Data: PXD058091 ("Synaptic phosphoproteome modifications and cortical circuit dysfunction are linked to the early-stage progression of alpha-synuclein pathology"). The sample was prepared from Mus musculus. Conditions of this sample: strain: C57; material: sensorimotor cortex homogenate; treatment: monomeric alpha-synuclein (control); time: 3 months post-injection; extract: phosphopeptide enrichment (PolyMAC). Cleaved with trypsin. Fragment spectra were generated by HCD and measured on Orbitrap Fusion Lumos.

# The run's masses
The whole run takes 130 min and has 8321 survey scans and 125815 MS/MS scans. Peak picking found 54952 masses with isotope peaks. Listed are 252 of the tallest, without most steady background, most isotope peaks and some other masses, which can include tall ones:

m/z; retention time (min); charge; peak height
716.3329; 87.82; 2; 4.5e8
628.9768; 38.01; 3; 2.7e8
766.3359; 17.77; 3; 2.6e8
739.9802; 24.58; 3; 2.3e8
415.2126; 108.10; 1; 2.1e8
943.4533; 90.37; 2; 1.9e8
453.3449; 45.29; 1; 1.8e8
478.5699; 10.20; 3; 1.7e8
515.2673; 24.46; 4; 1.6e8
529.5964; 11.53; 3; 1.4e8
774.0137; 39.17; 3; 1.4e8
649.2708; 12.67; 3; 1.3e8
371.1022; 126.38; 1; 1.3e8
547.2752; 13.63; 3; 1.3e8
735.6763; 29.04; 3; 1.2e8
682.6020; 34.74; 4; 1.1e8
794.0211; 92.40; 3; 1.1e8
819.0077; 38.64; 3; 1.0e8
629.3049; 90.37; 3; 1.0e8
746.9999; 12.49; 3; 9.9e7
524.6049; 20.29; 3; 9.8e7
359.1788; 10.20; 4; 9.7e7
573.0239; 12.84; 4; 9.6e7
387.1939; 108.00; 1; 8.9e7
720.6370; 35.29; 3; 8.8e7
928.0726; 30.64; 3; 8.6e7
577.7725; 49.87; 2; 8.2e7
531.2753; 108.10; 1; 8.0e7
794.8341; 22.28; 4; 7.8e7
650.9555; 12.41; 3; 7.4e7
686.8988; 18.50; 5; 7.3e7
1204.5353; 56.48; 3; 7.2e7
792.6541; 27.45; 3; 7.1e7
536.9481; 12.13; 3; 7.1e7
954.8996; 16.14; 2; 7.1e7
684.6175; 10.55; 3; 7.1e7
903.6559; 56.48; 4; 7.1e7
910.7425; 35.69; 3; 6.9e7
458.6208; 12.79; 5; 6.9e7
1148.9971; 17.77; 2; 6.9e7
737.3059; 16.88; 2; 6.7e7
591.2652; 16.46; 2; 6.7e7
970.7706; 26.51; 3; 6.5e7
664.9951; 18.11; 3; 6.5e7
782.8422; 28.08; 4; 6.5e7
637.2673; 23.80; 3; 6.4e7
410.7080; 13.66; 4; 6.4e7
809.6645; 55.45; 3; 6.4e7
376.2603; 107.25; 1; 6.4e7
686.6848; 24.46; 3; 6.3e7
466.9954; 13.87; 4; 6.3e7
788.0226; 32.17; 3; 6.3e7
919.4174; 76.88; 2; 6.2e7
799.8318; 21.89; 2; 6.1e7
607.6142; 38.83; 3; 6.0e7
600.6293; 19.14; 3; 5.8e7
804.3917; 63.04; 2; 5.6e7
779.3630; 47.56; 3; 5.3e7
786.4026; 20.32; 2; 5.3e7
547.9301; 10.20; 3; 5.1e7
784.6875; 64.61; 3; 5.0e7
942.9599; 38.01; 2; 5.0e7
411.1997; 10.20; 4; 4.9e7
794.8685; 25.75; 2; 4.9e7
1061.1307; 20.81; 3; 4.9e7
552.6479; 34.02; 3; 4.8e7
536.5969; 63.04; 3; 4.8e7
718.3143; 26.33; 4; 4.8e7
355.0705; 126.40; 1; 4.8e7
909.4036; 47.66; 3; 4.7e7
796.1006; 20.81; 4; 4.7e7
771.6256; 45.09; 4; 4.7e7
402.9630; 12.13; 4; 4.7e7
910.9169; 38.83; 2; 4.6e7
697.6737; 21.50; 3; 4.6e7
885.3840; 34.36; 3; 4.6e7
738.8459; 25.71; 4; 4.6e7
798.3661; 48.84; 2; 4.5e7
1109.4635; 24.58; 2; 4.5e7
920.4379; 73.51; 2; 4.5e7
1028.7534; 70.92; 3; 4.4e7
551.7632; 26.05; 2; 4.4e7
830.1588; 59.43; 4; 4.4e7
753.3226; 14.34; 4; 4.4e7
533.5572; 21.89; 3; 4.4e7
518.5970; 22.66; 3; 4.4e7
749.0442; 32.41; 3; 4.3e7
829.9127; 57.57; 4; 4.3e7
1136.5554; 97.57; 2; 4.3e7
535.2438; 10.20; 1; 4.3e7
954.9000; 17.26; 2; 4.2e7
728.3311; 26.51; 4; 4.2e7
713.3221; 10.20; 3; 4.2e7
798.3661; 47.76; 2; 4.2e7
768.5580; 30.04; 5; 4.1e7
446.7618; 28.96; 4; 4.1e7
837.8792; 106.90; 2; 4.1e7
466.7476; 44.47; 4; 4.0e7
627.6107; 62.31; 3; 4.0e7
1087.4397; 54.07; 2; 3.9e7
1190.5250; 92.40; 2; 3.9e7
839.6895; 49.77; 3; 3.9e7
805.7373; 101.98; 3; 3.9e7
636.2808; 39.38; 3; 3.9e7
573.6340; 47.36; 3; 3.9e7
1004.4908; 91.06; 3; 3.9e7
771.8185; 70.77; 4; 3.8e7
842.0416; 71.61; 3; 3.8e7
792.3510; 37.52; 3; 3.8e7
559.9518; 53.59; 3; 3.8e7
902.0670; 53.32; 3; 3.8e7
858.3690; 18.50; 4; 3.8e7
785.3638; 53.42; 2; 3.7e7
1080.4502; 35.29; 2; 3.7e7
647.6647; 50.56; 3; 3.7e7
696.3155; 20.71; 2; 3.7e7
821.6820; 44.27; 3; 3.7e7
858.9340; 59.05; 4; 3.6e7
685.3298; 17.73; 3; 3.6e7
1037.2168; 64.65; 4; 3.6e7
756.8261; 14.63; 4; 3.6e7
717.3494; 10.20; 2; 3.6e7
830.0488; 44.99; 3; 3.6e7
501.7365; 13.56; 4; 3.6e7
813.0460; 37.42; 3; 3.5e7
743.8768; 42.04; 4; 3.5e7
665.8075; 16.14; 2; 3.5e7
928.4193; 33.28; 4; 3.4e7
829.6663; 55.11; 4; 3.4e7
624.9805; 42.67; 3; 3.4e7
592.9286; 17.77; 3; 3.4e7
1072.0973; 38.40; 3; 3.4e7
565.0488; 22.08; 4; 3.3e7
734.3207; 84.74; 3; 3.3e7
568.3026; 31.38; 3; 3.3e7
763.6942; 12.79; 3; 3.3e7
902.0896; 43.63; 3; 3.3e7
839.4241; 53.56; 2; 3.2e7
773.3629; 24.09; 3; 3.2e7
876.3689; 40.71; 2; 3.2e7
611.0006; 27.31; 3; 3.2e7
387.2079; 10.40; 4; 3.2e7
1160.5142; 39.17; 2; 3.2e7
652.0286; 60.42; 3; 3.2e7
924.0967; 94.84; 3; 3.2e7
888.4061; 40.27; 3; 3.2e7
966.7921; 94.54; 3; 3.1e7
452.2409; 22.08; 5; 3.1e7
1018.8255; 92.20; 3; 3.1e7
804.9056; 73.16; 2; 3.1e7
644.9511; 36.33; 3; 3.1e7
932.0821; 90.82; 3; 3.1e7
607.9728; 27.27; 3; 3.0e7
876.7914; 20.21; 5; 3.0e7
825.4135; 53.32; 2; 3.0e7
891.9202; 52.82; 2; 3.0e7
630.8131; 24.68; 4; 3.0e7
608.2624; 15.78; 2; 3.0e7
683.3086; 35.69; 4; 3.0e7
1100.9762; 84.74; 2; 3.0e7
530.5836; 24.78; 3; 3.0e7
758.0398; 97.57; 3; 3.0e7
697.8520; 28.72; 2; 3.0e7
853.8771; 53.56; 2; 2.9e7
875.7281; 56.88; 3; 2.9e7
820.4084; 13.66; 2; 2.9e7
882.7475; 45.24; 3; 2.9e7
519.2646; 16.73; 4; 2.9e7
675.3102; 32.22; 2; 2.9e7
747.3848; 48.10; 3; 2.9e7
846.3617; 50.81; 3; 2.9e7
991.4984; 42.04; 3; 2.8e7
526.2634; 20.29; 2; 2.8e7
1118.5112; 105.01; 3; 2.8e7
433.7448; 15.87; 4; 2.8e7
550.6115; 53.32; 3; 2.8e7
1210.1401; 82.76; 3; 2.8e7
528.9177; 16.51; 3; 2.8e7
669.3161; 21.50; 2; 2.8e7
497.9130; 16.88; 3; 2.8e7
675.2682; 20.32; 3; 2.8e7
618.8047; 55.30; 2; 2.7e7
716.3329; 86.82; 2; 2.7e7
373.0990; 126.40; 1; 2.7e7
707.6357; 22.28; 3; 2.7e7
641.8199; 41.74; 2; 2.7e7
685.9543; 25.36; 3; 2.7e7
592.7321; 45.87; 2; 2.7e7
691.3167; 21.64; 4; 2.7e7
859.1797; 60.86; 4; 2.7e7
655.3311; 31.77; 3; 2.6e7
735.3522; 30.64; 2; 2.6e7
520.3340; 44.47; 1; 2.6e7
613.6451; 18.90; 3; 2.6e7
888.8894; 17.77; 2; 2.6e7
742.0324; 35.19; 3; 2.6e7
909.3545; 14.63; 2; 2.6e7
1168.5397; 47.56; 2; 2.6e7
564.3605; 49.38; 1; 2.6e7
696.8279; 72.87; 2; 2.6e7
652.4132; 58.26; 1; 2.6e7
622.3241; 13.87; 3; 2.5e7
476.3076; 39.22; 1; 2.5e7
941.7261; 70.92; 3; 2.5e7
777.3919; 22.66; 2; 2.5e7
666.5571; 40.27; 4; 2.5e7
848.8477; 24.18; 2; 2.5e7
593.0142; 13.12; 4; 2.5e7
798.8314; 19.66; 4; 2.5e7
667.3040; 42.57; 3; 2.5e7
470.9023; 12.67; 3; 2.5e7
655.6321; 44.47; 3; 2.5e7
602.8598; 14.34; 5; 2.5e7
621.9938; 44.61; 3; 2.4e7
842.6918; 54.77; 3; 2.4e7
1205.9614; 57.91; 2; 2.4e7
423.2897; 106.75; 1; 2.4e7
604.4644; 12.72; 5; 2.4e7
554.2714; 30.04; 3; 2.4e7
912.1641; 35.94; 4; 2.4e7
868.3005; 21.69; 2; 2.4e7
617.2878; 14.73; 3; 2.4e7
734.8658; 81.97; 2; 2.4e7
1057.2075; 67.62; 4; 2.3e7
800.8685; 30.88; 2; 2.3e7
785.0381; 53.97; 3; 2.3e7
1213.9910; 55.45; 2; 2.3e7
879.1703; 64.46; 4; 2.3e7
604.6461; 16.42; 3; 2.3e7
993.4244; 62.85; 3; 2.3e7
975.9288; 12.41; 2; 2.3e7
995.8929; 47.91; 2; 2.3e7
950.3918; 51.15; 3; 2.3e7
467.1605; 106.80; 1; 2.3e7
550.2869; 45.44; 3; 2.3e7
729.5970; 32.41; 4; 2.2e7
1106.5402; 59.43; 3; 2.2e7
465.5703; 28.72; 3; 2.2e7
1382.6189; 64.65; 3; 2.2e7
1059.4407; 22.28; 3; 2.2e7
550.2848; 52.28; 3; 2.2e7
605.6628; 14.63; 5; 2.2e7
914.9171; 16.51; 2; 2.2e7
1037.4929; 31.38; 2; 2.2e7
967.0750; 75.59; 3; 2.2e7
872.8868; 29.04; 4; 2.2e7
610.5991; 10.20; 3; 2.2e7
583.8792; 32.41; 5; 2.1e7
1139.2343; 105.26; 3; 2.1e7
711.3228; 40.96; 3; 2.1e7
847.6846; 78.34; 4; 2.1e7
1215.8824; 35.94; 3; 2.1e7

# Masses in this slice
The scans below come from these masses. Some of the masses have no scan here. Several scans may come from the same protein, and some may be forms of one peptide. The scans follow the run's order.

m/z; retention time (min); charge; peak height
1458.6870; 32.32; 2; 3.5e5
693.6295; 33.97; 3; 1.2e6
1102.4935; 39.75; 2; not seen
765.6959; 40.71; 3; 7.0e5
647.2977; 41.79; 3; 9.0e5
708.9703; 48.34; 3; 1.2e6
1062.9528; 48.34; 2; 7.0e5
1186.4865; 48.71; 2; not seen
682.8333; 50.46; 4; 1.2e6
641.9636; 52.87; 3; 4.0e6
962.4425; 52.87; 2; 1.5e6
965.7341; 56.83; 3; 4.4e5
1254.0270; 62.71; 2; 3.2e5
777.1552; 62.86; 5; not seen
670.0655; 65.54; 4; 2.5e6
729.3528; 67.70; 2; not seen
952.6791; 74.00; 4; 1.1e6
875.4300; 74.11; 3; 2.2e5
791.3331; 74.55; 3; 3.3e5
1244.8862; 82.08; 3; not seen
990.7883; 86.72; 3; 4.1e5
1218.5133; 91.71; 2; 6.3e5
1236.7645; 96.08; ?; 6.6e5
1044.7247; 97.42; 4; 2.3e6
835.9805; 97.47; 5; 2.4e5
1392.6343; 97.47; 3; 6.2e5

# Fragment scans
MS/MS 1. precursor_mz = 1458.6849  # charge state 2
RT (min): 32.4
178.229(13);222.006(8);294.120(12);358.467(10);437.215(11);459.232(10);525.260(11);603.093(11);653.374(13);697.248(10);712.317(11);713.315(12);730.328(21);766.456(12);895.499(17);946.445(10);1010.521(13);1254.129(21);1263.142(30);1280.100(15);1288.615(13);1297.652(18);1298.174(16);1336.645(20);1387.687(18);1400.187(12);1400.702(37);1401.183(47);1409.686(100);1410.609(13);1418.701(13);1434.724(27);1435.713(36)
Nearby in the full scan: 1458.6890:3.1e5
Identified fragments: y5 (653.374), y6 (766.456), y7 (895.499), y8 (1010.521), y12 (1434.724), y22-NH3++ (1254.129), b3-H3PO4 (294.120), b7-H3PO4 (730.328), int PTHT (437.215)
Match: SHS(+79.97)PTHTPTPETKPPTEDELHQQIK at M+1, 45%; alternatively S(+79.97)HSPTHTPTPETKPPTEDELHQQIK at M+1, 25%; alternatively SHSPTHT(+79.97)PTPETKPPTEDELHQQIK at M+1, 10%; alternatively SHSPTHTPTPET(+79.97)KPPTEDELHQQIK at M+1, 10%; alternatively other, 10%
Positional isomers that this scan does not fully resolve.
From: Regulator of G-protein signaling 7 (Rgs7, O54829)

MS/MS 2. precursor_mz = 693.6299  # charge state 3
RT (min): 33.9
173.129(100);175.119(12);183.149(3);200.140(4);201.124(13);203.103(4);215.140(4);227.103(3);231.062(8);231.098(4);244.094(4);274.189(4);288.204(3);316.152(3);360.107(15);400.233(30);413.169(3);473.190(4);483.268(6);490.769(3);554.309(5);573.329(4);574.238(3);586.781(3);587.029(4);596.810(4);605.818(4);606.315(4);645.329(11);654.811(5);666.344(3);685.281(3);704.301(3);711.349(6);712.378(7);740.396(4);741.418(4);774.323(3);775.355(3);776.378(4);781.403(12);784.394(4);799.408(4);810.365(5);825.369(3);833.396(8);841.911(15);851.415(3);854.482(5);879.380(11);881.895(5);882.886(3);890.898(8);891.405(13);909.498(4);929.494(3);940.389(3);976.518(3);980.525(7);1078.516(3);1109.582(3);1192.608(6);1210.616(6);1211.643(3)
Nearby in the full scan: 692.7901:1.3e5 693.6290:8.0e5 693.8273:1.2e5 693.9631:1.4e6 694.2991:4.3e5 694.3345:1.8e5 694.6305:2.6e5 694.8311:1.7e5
Identified fragments: y1 (175.119), y3 (400.233), y7 (810.365), b2 (201.124), b3 (316.152), y4-H3PO4 (483.268), y5-H3PO4 (554.309), y7-H3PO4 (712.378), y8-H3PO4 (879.380), y10-H3PO4 (1078.516), y12-H3PO4++ (654.811), y13-H3PO4++ (711.349), y15-H3PO4++ (833.396), y16-H3PO4++ (890.898), b4-H2O (413.169), a2 (173.129), int AK (200.140), int TE-CO (203.103), int IT (215.140), int DD (231.062), int TE (231.098), int DDE (360.107), int IDDE (473.190), y16-H3PO4++ iso1 (891.405)
Match: SIDDEITEAKS(+79.97)GTAT(+79.97)PQR, 75%; alternatively SIDDEIT(+79.97)EAKSGTAT(+79.97)PQR, 25%
Positional isomers that this scan does not fully resolve.
From: 5'-AMP-activated protein kinase catalytic subunit alpha-1 (Prkaa1, Q5EG47)

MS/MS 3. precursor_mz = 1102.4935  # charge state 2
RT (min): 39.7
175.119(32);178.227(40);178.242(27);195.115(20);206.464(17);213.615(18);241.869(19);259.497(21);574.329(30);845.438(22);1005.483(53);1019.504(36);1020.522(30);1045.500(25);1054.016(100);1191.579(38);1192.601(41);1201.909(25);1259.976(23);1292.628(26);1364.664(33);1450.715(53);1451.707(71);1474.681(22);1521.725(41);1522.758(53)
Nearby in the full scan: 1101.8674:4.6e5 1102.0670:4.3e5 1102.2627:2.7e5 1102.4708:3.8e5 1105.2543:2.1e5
Identified fragments: y1 (175.119), y5 (574.329), y8 (845.438), y10 (1019.504), y12 (1191.579), y13 (1292.628), y15 (1450.715), y16 (1521.725), y15 iso1 (1451.707)
Match: QGSAT(+79.97)SAASATTASSAAEGTLQR, 35%; alternatively QGSATS(+79.97)AASATTASSAAEGTLQR, 30%; alternatively QGS(+79.97)ATSAASATTASSAAEGTLQR, 25%
Positional isomers that this scan does not fully resolve.
From: Dual specificity protein phosphatase 15 (Dusp15, Q8R4V2)

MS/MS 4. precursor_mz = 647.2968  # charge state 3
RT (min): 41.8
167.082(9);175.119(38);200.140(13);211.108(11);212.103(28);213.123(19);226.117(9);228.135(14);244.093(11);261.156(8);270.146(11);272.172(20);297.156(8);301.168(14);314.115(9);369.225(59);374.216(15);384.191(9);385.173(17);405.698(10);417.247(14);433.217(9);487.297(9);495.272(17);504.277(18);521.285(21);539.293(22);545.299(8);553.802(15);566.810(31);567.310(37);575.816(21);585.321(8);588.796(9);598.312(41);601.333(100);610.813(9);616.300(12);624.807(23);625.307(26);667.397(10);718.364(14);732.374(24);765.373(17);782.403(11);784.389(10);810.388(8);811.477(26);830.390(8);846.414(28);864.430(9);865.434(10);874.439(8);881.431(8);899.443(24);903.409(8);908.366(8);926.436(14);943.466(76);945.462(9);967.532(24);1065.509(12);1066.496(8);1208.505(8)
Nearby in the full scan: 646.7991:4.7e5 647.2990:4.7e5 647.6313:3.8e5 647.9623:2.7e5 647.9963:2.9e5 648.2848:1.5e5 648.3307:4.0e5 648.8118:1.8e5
Identified fragments: y1 (175.119), y3 (417.247), y4 (504.277), y5 (601.333), y5++ (301.168), y6 (732.374), y7 (846.414), y8 (943.466), b2 (200.140), b11 (1208.505), y8-NH3 (926.436), b8-H2O (908.366)
Match: AKEVS(+79.97)PM(+15.99)SAPNMPSIER, 95%
From: Voltage-dependent R-type calcium channel subunit alpha-1E (Cacna1e, Q61290)

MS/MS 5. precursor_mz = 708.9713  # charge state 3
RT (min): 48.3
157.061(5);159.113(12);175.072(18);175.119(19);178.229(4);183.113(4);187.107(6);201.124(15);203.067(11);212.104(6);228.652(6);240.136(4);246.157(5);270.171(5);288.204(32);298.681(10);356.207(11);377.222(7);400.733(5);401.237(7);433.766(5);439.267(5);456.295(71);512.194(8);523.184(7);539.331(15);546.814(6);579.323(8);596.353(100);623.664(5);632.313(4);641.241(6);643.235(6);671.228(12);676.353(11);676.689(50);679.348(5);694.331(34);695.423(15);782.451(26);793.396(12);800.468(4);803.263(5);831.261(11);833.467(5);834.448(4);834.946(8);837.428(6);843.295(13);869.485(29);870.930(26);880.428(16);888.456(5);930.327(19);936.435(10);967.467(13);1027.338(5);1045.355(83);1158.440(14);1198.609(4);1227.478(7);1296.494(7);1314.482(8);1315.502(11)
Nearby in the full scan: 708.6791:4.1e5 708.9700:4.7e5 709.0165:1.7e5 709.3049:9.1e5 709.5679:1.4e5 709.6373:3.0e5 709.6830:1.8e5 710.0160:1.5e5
Identified fragments: y1 (175.119), y2 (246.157), y4 (456.295), y4++ (228.652), y6 (694.331), y7 (793.396), y8 (880.428), y9 (967.467), b2 (203.067), b6 (671.228), b7 (831.261), b8 (930.327), b9 (1045.355), b9++ (523.184), b10 (1158.440), y4-NH3 (439.267), y5-H3PO4 (539.331), y5-H3PO4++ (270.171), y6-H3PO4 (596.353), y6-H3PO4++ (298.681), y7-H3PO4 (695.423), y8-H3PO4 (782.451), y9-H3PO4 (869.485), b9-H2O (1027.338), b12-H2O (1314.482), a2 (175.072), a6 (643.235), a7 (803.263), int SV-CO (159.113), int IS-H2O (183.113), int SV (187.107), int IS (201.124), int HC(+57.02)VD (512.194)
Match: DSSDEHC(+57.02)VDISSVGT(+79.97)PLAR, 99%
From: Voltage-dependent R-type calcium channel subunit alpha-1E (Cacna1e, Q61290)

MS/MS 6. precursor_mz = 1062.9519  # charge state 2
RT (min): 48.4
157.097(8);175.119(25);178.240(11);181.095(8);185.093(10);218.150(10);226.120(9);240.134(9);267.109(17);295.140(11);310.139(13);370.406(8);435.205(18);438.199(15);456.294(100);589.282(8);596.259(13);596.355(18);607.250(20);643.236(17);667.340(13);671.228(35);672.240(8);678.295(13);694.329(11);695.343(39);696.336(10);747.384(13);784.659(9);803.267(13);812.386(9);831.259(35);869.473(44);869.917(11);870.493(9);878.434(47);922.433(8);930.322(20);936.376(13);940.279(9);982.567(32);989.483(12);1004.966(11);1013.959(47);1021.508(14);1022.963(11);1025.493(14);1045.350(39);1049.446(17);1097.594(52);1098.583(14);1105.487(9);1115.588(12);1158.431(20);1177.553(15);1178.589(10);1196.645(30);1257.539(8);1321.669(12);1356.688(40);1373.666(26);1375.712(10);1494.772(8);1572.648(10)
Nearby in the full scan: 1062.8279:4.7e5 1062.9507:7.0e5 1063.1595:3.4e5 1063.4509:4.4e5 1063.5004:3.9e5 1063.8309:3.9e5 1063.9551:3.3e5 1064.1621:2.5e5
The same neutral mass as scan 5, in a different charge state and at about the same time. Shared peaks include scan 5's b6, b7, b8, b9, b10, y1, y4 and y6.
Identified fragments: y1 (175.119), y4 (456.294), y6 (694.329), b6 (671.228), b7 (831.259), b8 (930.322), b9 (1045.350), b10 (1158.431), y6-H3PO4 (596.355), y10-H3PO4 (982.567), y11-H3PO4 (1097.594), y11-H2O (1177.553), y11-H2O++ (589.282), y13-H3PO4 (1356.688), y14-H3PO4++ (747.384), a6 (643.236), a7 (803.267), precursor-H3PO4++ (1013.959), int VG (157.097), int EH (267.109)
Match: DSSDEHC(+57.02)VDISSVGT(+79.97)PLAR, 98%
From: Voltage-dependent R-type calcium channel subunit alpha-1E (Cacna1e, Q61290)

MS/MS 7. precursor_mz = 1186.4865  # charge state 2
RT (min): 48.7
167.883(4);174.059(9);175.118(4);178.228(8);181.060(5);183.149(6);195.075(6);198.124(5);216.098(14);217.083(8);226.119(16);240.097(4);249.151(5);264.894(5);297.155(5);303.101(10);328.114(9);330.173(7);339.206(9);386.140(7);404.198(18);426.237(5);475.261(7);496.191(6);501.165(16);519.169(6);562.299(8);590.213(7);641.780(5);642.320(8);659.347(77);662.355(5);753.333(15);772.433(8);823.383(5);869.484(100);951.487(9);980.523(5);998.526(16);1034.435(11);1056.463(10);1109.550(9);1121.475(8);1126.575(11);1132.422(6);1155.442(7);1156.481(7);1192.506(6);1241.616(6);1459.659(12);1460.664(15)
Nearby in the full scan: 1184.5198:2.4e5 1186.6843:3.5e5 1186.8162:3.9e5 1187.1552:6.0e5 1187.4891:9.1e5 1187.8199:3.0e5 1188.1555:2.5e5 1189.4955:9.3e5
Identified fragments: y3 (404.198), y6 (753.333), y9 (1132.422), b1 (174.059), b2 (303.101), b4 (519.169), b5 (590.213), y9-H3PO4 (1034.435), y10-H3PO4 (1121.475), y11-H3PO4 (1192.506), y14-H3PO4 (1459.659), b3-H2O (386.140), b4-H2O (501.165), int APQ (297.155), int PGLAS (426.237), y14-H3PO4 iso1 (1460.664)
Match: (+42.01)-METDAPQPGLASPDS(+79.97)PHDPC(+57.02)K, 98%
From: RNA-binding protein Musashi homolog 1 (Msi1, Q61474)

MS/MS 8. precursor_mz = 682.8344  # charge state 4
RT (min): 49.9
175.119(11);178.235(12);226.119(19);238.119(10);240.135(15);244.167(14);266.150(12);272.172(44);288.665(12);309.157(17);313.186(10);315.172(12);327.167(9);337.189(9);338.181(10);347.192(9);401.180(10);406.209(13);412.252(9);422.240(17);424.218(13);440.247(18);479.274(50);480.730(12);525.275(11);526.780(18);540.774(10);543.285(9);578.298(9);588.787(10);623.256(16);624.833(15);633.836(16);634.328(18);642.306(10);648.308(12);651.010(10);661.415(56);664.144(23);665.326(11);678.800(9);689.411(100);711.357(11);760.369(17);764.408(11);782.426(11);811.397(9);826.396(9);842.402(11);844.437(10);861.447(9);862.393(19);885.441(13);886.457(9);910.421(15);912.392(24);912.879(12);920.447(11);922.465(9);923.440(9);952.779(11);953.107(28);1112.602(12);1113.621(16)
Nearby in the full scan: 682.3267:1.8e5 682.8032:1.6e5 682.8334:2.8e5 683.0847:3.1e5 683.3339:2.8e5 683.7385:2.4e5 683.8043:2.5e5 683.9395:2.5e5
Identified fragments: y1 (175.119), y2 (272.172), y5 (623.256), b5 (479.274), b6++ (288.665), b7 (689.411), b19++ (885.441), y5-H3PO4 (525.275), y8-H3PO4 (764.408), b14-NH3++ (665.326), a7 (661.415), int PAA (240.135), int APP (266.150), int PAAS (327.167), int PPAA (337.189), int PPAAS (424.218)
Match: RAPPGPLPPAAS(+79.97)PGPPAASPPAAPSS(+79.97)PR, 50%; alternatively RAPPGPLPPAASPGPPAAS(+79.97)PPAAPSS(+79.97)PR, 30%; alternatively RAPPGPLPPAAS(+79.97)PGPPAASPPAAPS(+79.97)SPR, 5%; alternatively other, 15%
Positional isomers that this scan does not fully resolve.
From: Potassium/sodium hyperpolarization-activated cyclic nucleotide-gated channel 2 (Hcn2, O88703)

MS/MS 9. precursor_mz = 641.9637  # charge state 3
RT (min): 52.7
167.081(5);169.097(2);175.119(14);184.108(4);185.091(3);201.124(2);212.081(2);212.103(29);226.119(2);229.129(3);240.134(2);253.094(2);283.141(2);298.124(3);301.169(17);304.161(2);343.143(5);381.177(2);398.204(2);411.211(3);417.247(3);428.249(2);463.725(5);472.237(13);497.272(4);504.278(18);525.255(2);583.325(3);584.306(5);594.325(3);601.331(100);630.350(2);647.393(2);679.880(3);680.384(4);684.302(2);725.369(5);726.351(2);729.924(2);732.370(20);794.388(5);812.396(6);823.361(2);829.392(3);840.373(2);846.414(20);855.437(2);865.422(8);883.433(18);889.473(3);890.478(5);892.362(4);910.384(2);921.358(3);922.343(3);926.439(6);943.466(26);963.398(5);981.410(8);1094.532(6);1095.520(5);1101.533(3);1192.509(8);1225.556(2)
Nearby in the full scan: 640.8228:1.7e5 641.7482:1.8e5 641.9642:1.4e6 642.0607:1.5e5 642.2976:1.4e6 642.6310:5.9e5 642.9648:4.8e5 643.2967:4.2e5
Compared with scan 4, this peptide measures about 16.00 Da lighter. Shared peaks include that scan's y1, y3, y4, y5, y5++, y6, y7 and y8. Moved by the same mass: scan 4's b11 to 1192.509.
Identified fragments: y1 (175.119), y2 (304.161), y3 (417.247), y4 (504.278), y5 (601.331), y5++ (301.169), y6 (732.370), y7 (846.414), y8 (943.466), y8++ (472.237), y10 (1101.533), b4 (428.249), b5++ (298.124), b8 (910.384), b9 (981.410), b11 (1192.509), y5-H2O (583.325), y5-NH3 (584.306), y7-NH3 (829.392), y8-NH3 (926.439), y8-NH3++ (463.725), b5-H3PO4 (497.272), b6-H3PO4 (594.325), b7-H3PO4 (725.369), b8-H3PO4 (812.396), b8-H2O (892.362), b9-H3PO4 (883.433), b9-H2O (963.398), b11-H3PO4 (1094.532), int PS-H2O (167.081), int AP (169.097), int PN-CO (184.108), int PS (185.091), int SI (201.124), int PN (212.103), int APN (283.141), int PNM (343.143)
Match: AKEVS(+79.97)PMSAPNMPSIER, 99%
From: Voltage-dependent R-type calcium channel subunit alpha-1E (Cacna1e, Q61290)

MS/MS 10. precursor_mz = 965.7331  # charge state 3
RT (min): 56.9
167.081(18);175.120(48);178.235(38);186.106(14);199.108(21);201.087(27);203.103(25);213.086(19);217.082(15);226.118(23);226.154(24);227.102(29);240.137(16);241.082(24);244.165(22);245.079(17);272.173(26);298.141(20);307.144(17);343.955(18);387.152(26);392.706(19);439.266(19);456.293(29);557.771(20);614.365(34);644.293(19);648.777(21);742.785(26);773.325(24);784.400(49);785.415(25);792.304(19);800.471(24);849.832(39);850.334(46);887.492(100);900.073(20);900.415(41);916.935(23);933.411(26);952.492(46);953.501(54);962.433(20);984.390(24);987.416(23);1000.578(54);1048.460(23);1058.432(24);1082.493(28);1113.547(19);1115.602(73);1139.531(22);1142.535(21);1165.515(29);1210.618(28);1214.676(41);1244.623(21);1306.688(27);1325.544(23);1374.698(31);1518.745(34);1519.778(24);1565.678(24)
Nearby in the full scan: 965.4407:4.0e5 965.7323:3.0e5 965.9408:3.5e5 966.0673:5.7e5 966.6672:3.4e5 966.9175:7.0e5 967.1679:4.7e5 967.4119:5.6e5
Identified fragments: y1 (175.120), y4 (456.293), y6 (614.365), y8 (800.471), y9 (887.492), y10 (1000.578), y11 (1115.602), y12 (1214.676), y13 (1374.698), y4-NH3 (439.266), y21-H3PO4++ (1142.535), b2-H3PO4 (213.086)
Match: T(+79.97)EAMTRDSS(+79.97)DEHC(+57.02)VDISSVGTPLAR at M+1, 35%; alternatively T(+79.97)EAMTRDS(+79.97)SDEHC(+57.02)VDISSVGTPLAR at M+1, 30%; alternatively T(+79.97)EAMT(+79.97)RDSSDEHC(+57.02)VDISSVGTPLAR at M+1, 20%
Positional isomers that this scan does not fully resolve.
From: Voltage-dependent R-type calcium channel subunit alpha-1E (Cacna1e, Q61290)

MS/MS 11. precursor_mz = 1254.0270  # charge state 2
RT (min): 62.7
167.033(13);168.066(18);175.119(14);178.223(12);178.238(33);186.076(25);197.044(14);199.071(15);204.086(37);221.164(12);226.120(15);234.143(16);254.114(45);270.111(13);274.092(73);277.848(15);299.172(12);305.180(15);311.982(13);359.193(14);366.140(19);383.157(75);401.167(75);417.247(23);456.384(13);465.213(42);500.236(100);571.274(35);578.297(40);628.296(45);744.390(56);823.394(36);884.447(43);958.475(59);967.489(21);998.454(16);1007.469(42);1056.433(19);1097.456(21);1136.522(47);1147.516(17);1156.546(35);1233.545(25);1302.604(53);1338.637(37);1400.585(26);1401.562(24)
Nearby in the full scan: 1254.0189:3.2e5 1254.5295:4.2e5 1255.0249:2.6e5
Identified fragments: y2 (234.143), y3 (305.180), y4 (465.213), y5 (578.297), y8 (823.394), y11 (1136.522), y13 (1400.585), b4 (401.167), b5 (500.236), b6 (571.274), b7 (628.296), y13-H3PO4 (1302.604), b3-H2O (254.114), b4-H2O (383.157), int AGLG (299.172), int SSAL (359.193)
Match: (+42.01)-AASEVAGLGAGT(+79.97)PS(+79.97)PSESSALC(+57.02)ASK, 90%
From: RING finger protein 214 (Rnf214, Q8BFU3)

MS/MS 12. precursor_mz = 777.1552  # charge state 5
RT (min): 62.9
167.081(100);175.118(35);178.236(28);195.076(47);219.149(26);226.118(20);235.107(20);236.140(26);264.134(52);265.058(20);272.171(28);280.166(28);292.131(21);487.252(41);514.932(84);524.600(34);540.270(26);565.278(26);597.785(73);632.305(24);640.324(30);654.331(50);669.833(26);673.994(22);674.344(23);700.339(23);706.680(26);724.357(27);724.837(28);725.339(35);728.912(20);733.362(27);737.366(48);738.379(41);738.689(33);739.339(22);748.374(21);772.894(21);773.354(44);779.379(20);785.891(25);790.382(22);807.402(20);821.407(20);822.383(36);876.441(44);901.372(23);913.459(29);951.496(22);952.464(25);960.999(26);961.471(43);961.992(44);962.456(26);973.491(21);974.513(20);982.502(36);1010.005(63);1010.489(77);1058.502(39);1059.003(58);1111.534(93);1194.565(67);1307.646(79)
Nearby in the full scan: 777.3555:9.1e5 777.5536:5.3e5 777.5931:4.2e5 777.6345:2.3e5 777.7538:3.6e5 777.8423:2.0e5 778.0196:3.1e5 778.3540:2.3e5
Identified fragments: y6 (748.374), y8 (982.502), y12++ (724.837), y13++ (773.354), b9++ (540.270), b10 (1194.565), b10++ (597.785), b11 (1307.646), b11++ (654.331), y13-H3PO4++ (724.357), y14-H3PO4++ (772.894), y17-H3PO4++ (961.471), y19-H3PO4++ (1058.502), b13-H3PO4++ (737.366), b14-H3PO4++ (785.891), int KQTE (487.252), y12++ iso1 (725.339), y19-H3PO4++ iso1 (1059.003)
Match: VKEVHDELEDLPS(+79.97)PPPPLS(+79.97)PPPTTS(+79.97)PHKQTEDK, 70%; alternatively VKEVHDELEDLPS(+79.97)PPPPLS(+79.97)PPPTT(+79.97)SPHKQTEDK, 10%; alternatively VKEVHDELEDLPS(+79.97)PPPPLS(+79.97)PPPT(+79.97)TSPHKQTEDK, 10%
Positional isomers that this scan does not fully resolve.
From: Gephyrin (Gphn, Q8BUV3)

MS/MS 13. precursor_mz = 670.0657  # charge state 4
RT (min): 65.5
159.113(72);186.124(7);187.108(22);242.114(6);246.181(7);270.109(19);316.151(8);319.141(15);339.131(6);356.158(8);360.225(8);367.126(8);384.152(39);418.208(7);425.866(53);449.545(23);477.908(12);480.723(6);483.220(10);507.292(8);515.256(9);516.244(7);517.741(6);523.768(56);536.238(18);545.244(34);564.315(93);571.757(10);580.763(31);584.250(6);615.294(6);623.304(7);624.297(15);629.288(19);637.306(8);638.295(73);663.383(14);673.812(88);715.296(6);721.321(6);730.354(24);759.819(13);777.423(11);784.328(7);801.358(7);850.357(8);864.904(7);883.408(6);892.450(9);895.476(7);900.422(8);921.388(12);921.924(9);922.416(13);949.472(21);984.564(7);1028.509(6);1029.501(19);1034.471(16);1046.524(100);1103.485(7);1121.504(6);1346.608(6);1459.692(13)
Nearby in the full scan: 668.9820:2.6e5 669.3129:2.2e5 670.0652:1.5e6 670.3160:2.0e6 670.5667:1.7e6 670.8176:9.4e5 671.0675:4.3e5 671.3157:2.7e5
Identified fragments: y7++ (480.723), y8++ (545.244), y10++ (637.306), y8-H2O++ (536.238), b22-H2O++ (1028.509)
Match: AAWGGGYGAEGGAGLEALEEKVVY(+79.97)SR, 35%; alternatively other, 65%
From: Coiled-coil domain containing 71 like (Ccdc71l, E9Q4T4), if the peptide is right

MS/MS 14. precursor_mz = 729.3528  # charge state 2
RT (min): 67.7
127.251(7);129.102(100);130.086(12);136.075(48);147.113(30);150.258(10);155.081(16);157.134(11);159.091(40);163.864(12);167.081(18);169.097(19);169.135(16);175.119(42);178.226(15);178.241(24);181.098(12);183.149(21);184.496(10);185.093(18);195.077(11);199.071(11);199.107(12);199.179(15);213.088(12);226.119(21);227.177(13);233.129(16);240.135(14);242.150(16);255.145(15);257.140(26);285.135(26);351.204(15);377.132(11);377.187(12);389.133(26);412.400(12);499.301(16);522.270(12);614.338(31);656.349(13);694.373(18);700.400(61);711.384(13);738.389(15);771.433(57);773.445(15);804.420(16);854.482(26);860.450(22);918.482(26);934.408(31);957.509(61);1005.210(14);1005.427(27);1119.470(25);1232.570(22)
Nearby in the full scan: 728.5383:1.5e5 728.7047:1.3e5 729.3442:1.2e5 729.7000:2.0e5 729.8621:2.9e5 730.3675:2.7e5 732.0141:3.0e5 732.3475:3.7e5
Identified fragments: none made
Match: not identified

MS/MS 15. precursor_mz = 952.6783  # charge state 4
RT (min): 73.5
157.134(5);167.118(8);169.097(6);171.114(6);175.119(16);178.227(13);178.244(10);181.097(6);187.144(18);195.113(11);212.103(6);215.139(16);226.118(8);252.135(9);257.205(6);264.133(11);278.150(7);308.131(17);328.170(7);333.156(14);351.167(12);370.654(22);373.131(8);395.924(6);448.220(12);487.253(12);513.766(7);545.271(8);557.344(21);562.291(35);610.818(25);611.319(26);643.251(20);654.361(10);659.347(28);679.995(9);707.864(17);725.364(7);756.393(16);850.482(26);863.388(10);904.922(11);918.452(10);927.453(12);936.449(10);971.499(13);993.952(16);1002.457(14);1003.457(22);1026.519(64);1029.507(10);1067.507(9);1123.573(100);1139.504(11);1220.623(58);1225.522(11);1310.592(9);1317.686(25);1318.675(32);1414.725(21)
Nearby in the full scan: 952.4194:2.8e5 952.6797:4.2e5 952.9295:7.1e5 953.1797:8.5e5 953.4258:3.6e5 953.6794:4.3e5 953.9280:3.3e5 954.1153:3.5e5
Identified fragments: y1 (175.119), y5 (557.344), y9 (1026.519), y9++ (513.766), y10 (1123.573), y10++ (562.291), y11 (1220.623), y11++ (610.818), y12 (1317.686), y12++ (659.347), y13 (1414.725), y13++ (707.864), y14++ (756.393), b2 (215.139), b5 (487.253), b9 (936.449), b12 (1225.522), a2 (187.144), int PP-CO (167.118), int PA (169.097), int LG (171.114), int PP (195.113), int PN (212.103), int PPSS(+79.97)PP (643.251), y11++ iso1 (611.319)
Match: TLGSQSFNTSDSTMLT(+79.97)PPSS(+79.97)PPPPPPPNEEPATLR, 25%; alternatively TLGSQSFNTSDSTMLT(+79.97)PPS(+79.97)SPPPPPPPNEEPATLR, 10%; alternatively TLGSQSFNTSDSTMLTPPS(+79.97)S(+79.97)PPPPPPPNEEPATLR, 5%; alternatively TLGSQSFNTSDST(+79.97)MLT(+79.97)PPSSPPPPPPPNEEPATLR, 5%; alternatively other, 55%
Positional isomers that this scan does not fully resolve.
From: [F-actin]-monooxygenase MICAL3 (Mical3, Q8CJ19), if the peptide is right

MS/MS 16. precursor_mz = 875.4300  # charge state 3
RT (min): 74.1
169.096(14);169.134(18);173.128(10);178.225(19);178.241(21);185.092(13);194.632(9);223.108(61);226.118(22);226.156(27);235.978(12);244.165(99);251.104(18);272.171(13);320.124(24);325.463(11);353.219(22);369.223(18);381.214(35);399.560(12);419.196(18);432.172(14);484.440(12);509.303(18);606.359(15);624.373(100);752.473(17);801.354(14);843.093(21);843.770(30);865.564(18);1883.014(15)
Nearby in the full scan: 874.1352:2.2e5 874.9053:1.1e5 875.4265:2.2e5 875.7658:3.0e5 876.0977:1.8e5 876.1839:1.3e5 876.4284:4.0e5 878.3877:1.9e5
Identified fragments: y2 (244.165), y6 (624.373), y7 (752.473), y8 (865.564), b2 (251.104), y2-H2O (226.156), y5-H2O (509.303), y6-H2O (606.359), b3-H2O (320.124), b4-H2O (419.196), a2 (223.108), int PS (185.092), int PQ (226.118), int PPSV (381.214)
Match: SYSVDKS(+79.97)PQDEGLC(+57.02)LLKPPSVPK, 50%; alternatively SYS(+79.97)VDKSPQDEGLC(+57.02)LLKPPSVPK, 10%; alternatively other, 40%
Positional isomers that this scan does not fully resolve.
From: [F-actin]-monooxygenase MICAL3 (Mical3, Q8CJ19), if the peptide is right

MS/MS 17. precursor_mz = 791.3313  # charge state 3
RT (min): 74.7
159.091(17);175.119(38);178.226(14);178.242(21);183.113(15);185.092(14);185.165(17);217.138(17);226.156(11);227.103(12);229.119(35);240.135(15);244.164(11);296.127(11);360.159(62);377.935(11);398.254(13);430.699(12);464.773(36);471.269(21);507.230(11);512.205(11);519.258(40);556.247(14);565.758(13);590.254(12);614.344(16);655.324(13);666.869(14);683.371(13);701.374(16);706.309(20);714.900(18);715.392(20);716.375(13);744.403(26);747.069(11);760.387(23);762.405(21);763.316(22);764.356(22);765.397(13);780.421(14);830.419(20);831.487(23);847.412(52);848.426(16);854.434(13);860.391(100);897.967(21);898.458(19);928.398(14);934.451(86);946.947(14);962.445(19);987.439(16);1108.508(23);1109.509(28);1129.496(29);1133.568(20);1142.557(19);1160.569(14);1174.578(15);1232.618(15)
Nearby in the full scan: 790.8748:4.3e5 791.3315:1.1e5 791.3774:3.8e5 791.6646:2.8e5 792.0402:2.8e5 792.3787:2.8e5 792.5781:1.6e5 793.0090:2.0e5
Identified fragments: y1 (175.119), y6 (760.387), y7 (847.412), y8 (934.451), b3 (398.254), b7 (928.398), b5-H3PO4 (614.344), b6-H3PO4 (701.374), b7-H3PO4 (830.419)
Match: RQLS(+79.97)FSEDS(+79.97)DLSSDDILER, 75%; alternatively RQLSFS(+79.97)EDS(+79.97)DLSSDDILER, 10%
Positional isomers that this scan does not fully resolve.
From: [F-actin]-monooxygenase MICAL3 (Mical3, Q8CJ19)

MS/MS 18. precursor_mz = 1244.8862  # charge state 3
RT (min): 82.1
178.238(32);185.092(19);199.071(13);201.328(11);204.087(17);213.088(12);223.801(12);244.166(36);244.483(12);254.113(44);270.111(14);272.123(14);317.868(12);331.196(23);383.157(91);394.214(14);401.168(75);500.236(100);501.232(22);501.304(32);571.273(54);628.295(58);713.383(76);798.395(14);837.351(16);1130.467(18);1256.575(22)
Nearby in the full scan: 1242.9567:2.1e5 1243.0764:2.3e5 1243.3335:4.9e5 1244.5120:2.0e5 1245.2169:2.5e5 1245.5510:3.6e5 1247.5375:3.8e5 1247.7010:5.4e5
Identified fragments: y2 (244.166), y3 (331.196), y5 (501.304), y7 (713.383), b2 (185.092), b3 (272.123), b4 (401.168), b5 (500.236), b6 (571.273), b7 (628.295), b9 (798.395), b3-H2O (254.113), b4-H2O (383.157), int PD (213.088), int PDG (270.111)
Match: (+42.01)-AASEVAGLGAGTPS(+79.97)PSESSALC(+57.02)ASKSDES(+79.97)LPDGLSPK, 10%; alternatively (+42.01)-AASEVAGLGAGT(+79.97)PS(+79.97)PSESSALC(+57.02)ASKSDESLPDGLSPK, 10%; alternatively (+42.01)-AASEVAGLGAGT(+79.97)PSPSESSALC(+57.02)ASKSDES(+79.97)LPDGLSPK, 5%; alternatively (+42.01)-AASEVAGLGAGTPS(+79.97)PSESSALC(+57.02)ASKS(+79.97)DESLPDGLSPK, 5%; alternatively other, 70%
Positional isomers that this scan does not fully resolve.
From: RING finger protein 214 (Rnf214, Q8BFU3), if the peptide is right

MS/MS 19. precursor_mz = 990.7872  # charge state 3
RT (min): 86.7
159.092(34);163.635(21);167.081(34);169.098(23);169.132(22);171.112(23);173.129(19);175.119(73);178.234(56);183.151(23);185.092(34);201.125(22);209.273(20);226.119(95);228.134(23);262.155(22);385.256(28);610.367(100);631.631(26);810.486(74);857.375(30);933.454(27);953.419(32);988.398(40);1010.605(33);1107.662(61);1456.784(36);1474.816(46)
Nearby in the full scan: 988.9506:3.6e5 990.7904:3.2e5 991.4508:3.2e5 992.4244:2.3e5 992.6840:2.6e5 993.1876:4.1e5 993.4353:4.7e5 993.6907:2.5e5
Identified fragments: y1 (175.119), y3 (385.256), y5 (610.367), y7 (810.486), y9 (1010.605), y10 (1107.662), b9 (988.398), y14-H3PO4 (1474.816), int PS-H2O (167.081), int SL-CO (173.129), int PS (185.092), int SL (201.125), int PQ (226.119), W immonium (159.092)
Match: WQDPSADGMPSPQPSS(+79.97)NPSLSLPQPLR at M+1, 45%; alternatively WQDPSADGMPSPQPS(+79.97)SNPSLSLPQPLR at M+1, 35%; alternatively other, 20%
Positional isomers that this scan does not fully resolve.
From: Nesprin-1 (Syne1, Q6ZWR6), if the peptide is right

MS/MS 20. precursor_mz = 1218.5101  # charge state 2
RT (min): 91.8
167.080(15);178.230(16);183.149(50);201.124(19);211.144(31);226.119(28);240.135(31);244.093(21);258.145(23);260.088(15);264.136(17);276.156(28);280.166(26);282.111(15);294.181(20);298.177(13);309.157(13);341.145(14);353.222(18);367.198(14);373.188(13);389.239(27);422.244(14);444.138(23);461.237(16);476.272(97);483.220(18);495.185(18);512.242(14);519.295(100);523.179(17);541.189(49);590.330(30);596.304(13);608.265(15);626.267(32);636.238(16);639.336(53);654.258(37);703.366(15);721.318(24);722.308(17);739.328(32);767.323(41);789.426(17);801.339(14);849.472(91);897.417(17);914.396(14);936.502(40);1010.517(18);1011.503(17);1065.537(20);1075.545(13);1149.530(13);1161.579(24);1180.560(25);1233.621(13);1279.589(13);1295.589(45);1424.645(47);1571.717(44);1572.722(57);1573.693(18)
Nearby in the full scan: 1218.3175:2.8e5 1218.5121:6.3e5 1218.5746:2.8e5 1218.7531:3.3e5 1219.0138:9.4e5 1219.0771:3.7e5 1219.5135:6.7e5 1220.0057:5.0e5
Identified fragments: y2 (276.156), y3 (389.239), y4 (476.272), y5 (639.336), y7 (849.472), y8 (936.502), y9 (1065.537), y10 (1180.560), y11 (1295.589), y12 (1424.645), y13 (1571.717), y2-H2O (258.145), b8-H3PO4 (767.323), b9-H3PO4 (914.396), int SGD (260.088), int SPL-H2O (280.166), int SPL (298.177), int SPLY (461.237), int PLYSLE (703.366), y13 iso1 (1572.722)
Match: (+42.01)-ASGDDS(+79.97)PIFEDDESPLYSLEK, 98%
From: Fas apoptotic inhibitory molecule 1 (Faim, D3Z3C1)

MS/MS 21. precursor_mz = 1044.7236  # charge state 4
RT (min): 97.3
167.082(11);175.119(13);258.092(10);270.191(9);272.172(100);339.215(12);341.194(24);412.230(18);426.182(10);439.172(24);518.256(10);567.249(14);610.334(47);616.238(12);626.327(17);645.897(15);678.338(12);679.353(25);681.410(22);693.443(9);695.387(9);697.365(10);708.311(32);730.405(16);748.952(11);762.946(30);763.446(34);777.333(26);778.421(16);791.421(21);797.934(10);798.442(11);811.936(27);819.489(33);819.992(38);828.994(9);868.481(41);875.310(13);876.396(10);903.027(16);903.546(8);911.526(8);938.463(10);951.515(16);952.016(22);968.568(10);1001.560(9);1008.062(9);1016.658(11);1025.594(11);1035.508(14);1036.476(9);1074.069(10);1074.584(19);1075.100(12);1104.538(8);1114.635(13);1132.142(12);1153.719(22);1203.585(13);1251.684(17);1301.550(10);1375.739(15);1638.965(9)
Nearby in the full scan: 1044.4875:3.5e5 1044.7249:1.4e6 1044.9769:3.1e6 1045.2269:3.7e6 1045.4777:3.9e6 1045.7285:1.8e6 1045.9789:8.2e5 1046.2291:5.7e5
Identified fragments: y1 (175.119), y2 (272.172), y3 (439.172), y6 (708.311), y7 (875.310), y10++ (616.238), b2 (270.191), b5 (678.338), b6 (791.421), b8 (1001.560), b9 (1114.635), b12++ (730.405), b13++ (811.936), b14++ (868.481), b19++ (1074.069), y3-H3PO4 (341.194), y4-H3PO4 (412.230), y6-H3PO4 (610.334), y7-H3PO4 (777.333), y8-H3PO4 (876.396), y10-H3PO4++ (567.249), b3-H3PO4 (339.215), b6-H3PO4 (693.443), b9-H3PO4 (1016.658), b10-H3PO4 (1153.719), b11-H3PO4++ (645.897), b12-H3PO4++ (681.410), b13-H3PO4++ (762.946), b14-H3PO4++ (819.489), b16-H3PO4++ (911.526), b16-H2O++ (951.515), b16-NH3++ (952.016), b17-H2O++ (1008.062), b21-H3PO4++ (1132.142), int PC(+57.02) (258.092), b13-H3PO4++ iso1 (763.446), b14-H3PO4++ iso1 (819.992)
Match: RLS(+79.97)LQLPILHHAYLPSIGGVDASC(+57.02)VS(+79.97)PC(+57.02)VS(+79.97)PTAS(+79.97)PR, 85%; alternatively RLS(+79.97)LQLPILHHAYLPSIGGVDAS(+79.97)C(+57.02)VSPC(+57.02)VS(+79.97)PTAS(+79.97)PR, 10%
Positional isomers that this scan does not fully resolve.
From: Gamma-aminobutyric acid type B receptor subunit 2 (Gabbr2, Q80T41)

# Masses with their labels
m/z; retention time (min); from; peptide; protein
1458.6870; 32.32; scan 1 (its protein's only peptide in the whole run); SHS(+79.97)PTHTPTPETKPPTEDELHQQIK at M+1 (site uncertain); Rgs7 (rests on one peptide)
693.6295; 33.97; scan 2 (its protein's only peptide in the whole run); SIDDEITEAKS(+79.97)GTAT(+79.97)PQR (site uncertain); Prkaa1 (rests on one peptide)
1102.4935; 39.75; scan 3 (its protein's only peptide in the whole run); QGSAT(+79.97)SAASATTASSAAEGTLQR (site uncertain); Dusp15 (rests on one peptide)
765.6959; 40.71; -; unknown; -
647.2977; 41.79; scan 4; AKEVS(+79.97)PM(+15.99)SAPNMPSIER; Cacna1e
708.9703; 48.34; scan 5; DSSDEHC(+57.02)VDISSVGT(+79.97)PLAR; Cacna1e
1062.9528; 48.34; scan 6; DSSDEHC(+57.02)VDISSVGT(+79.97)PLAR; Cacna1e
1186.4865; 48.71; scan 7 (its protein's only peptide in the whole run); (+42.01)-METDAPQPGLASPDS(+79.97)PHDPC(+57.02)K; Msi1 (rests on one peptide)
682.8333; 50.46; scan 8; RAPPGPLPPAAS(+79.97)PGPPAASPPAAPSS(+79.97)PR (site uncertain); Hcn2
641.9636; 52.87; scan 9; AKEVS(+79.97)PMSAPNMPSIER; Cacna1e
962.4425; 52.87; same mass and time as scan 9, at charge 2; AKEVS(+79.97)PMSAPNMPSIER; Cacna1e
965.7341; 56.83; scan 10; T(+79.97)EAMTRDSS(+79.97)DEHC(+57.02)VDISSVGTPLAR at M+1 (site uncertain); Cacna1e
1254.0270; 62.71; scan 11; (+42.01)-AASEVAGLGAGT(+79.97)PS(+79.97)PSESSALC(+57.02)ASK; Rnf214
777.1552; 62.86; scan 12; VKEVHDELEDLPS(+79.97)PPPPLS(+79.97)PPPTTS(+79.97)PHKQTEDK (site uncertain); Gphn
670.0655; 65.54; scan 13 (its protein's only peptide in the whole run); AAWGGGYGAEGGAGLEALEEKVVY(+79.97)SR (only a guess); Ccdc71l, if the peptide is right (rests on one peptide)
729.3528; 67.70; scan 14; unknown; -
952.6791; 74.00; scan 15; TLGSQSFNTSDSTMLT(+79.97)PPSS(+79.97)PPPPPPPNEEPATLR (only a guess); Mical3, if the peptide is right
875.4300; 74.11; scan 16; SYSVDKS(+79.97)PQDEGLC(+57.02)LLKPPSVPK (only a guess); Mical3, if the peptide is right
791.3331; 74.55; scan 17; RQLS(+79.97)FSEDS(+79.97)DLSSDDILER (site uncertain); Mical3
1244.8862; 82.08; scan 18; (+42.01)-AASEVAGLGAGTPS(+79.97)PSESSALC(+57.02)ASKSDES(+79.97)LPDGLSPK (only a guess); Rnf214, if the peptide is right
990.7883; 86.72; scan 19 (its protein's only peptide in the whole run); WQDPSADGMPSPQPSS(+79.97)NPSLSLPQPLR at M+1 (only a guess); Syne1, if the peptide is right (rests on one peptide)
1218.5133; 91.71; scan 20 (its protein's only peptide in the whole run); (+42.01)-ASGDDS(+79.97)PIFEDDESPLYSLEK; Faim (rests on one peptide)
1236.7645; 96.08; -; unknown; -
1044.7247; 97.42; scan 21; RLS(+79.97)LQLPILHHAYLPSIGGVDASC(+57.02)VS(+79.97)PC(+57.02)VS(+79.97)PTAS(+79.97)PR (site uncertain); Gabbr2
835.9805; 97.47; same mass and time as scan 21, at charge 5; RLS(+79.97)LQLPILHHAYLPSIGGVDASC(+57.02)VS(+79.97)PC(+57.02)VS(+79.97)PTAS(+79.97)PR (site uncertain); Gabbr2
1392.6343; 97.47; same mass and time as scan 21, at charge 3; RLS(+79.97)LQLPILHHAYLPSIGGVDASC(+57.02)VS(+79.97)PC(+57.02)VS(+79.97)PTAS(+79.97)PR (site uncertain); Gabbr2

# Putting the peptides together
- Scans 4, 5, 6, 9 and 10: 3 peptides of Voltage-dependent R-type calcium channel subunit alpha-1E (Cacna1e, Q61290). These scans cover residues 421-445 and 733-749 of its 2272 residues.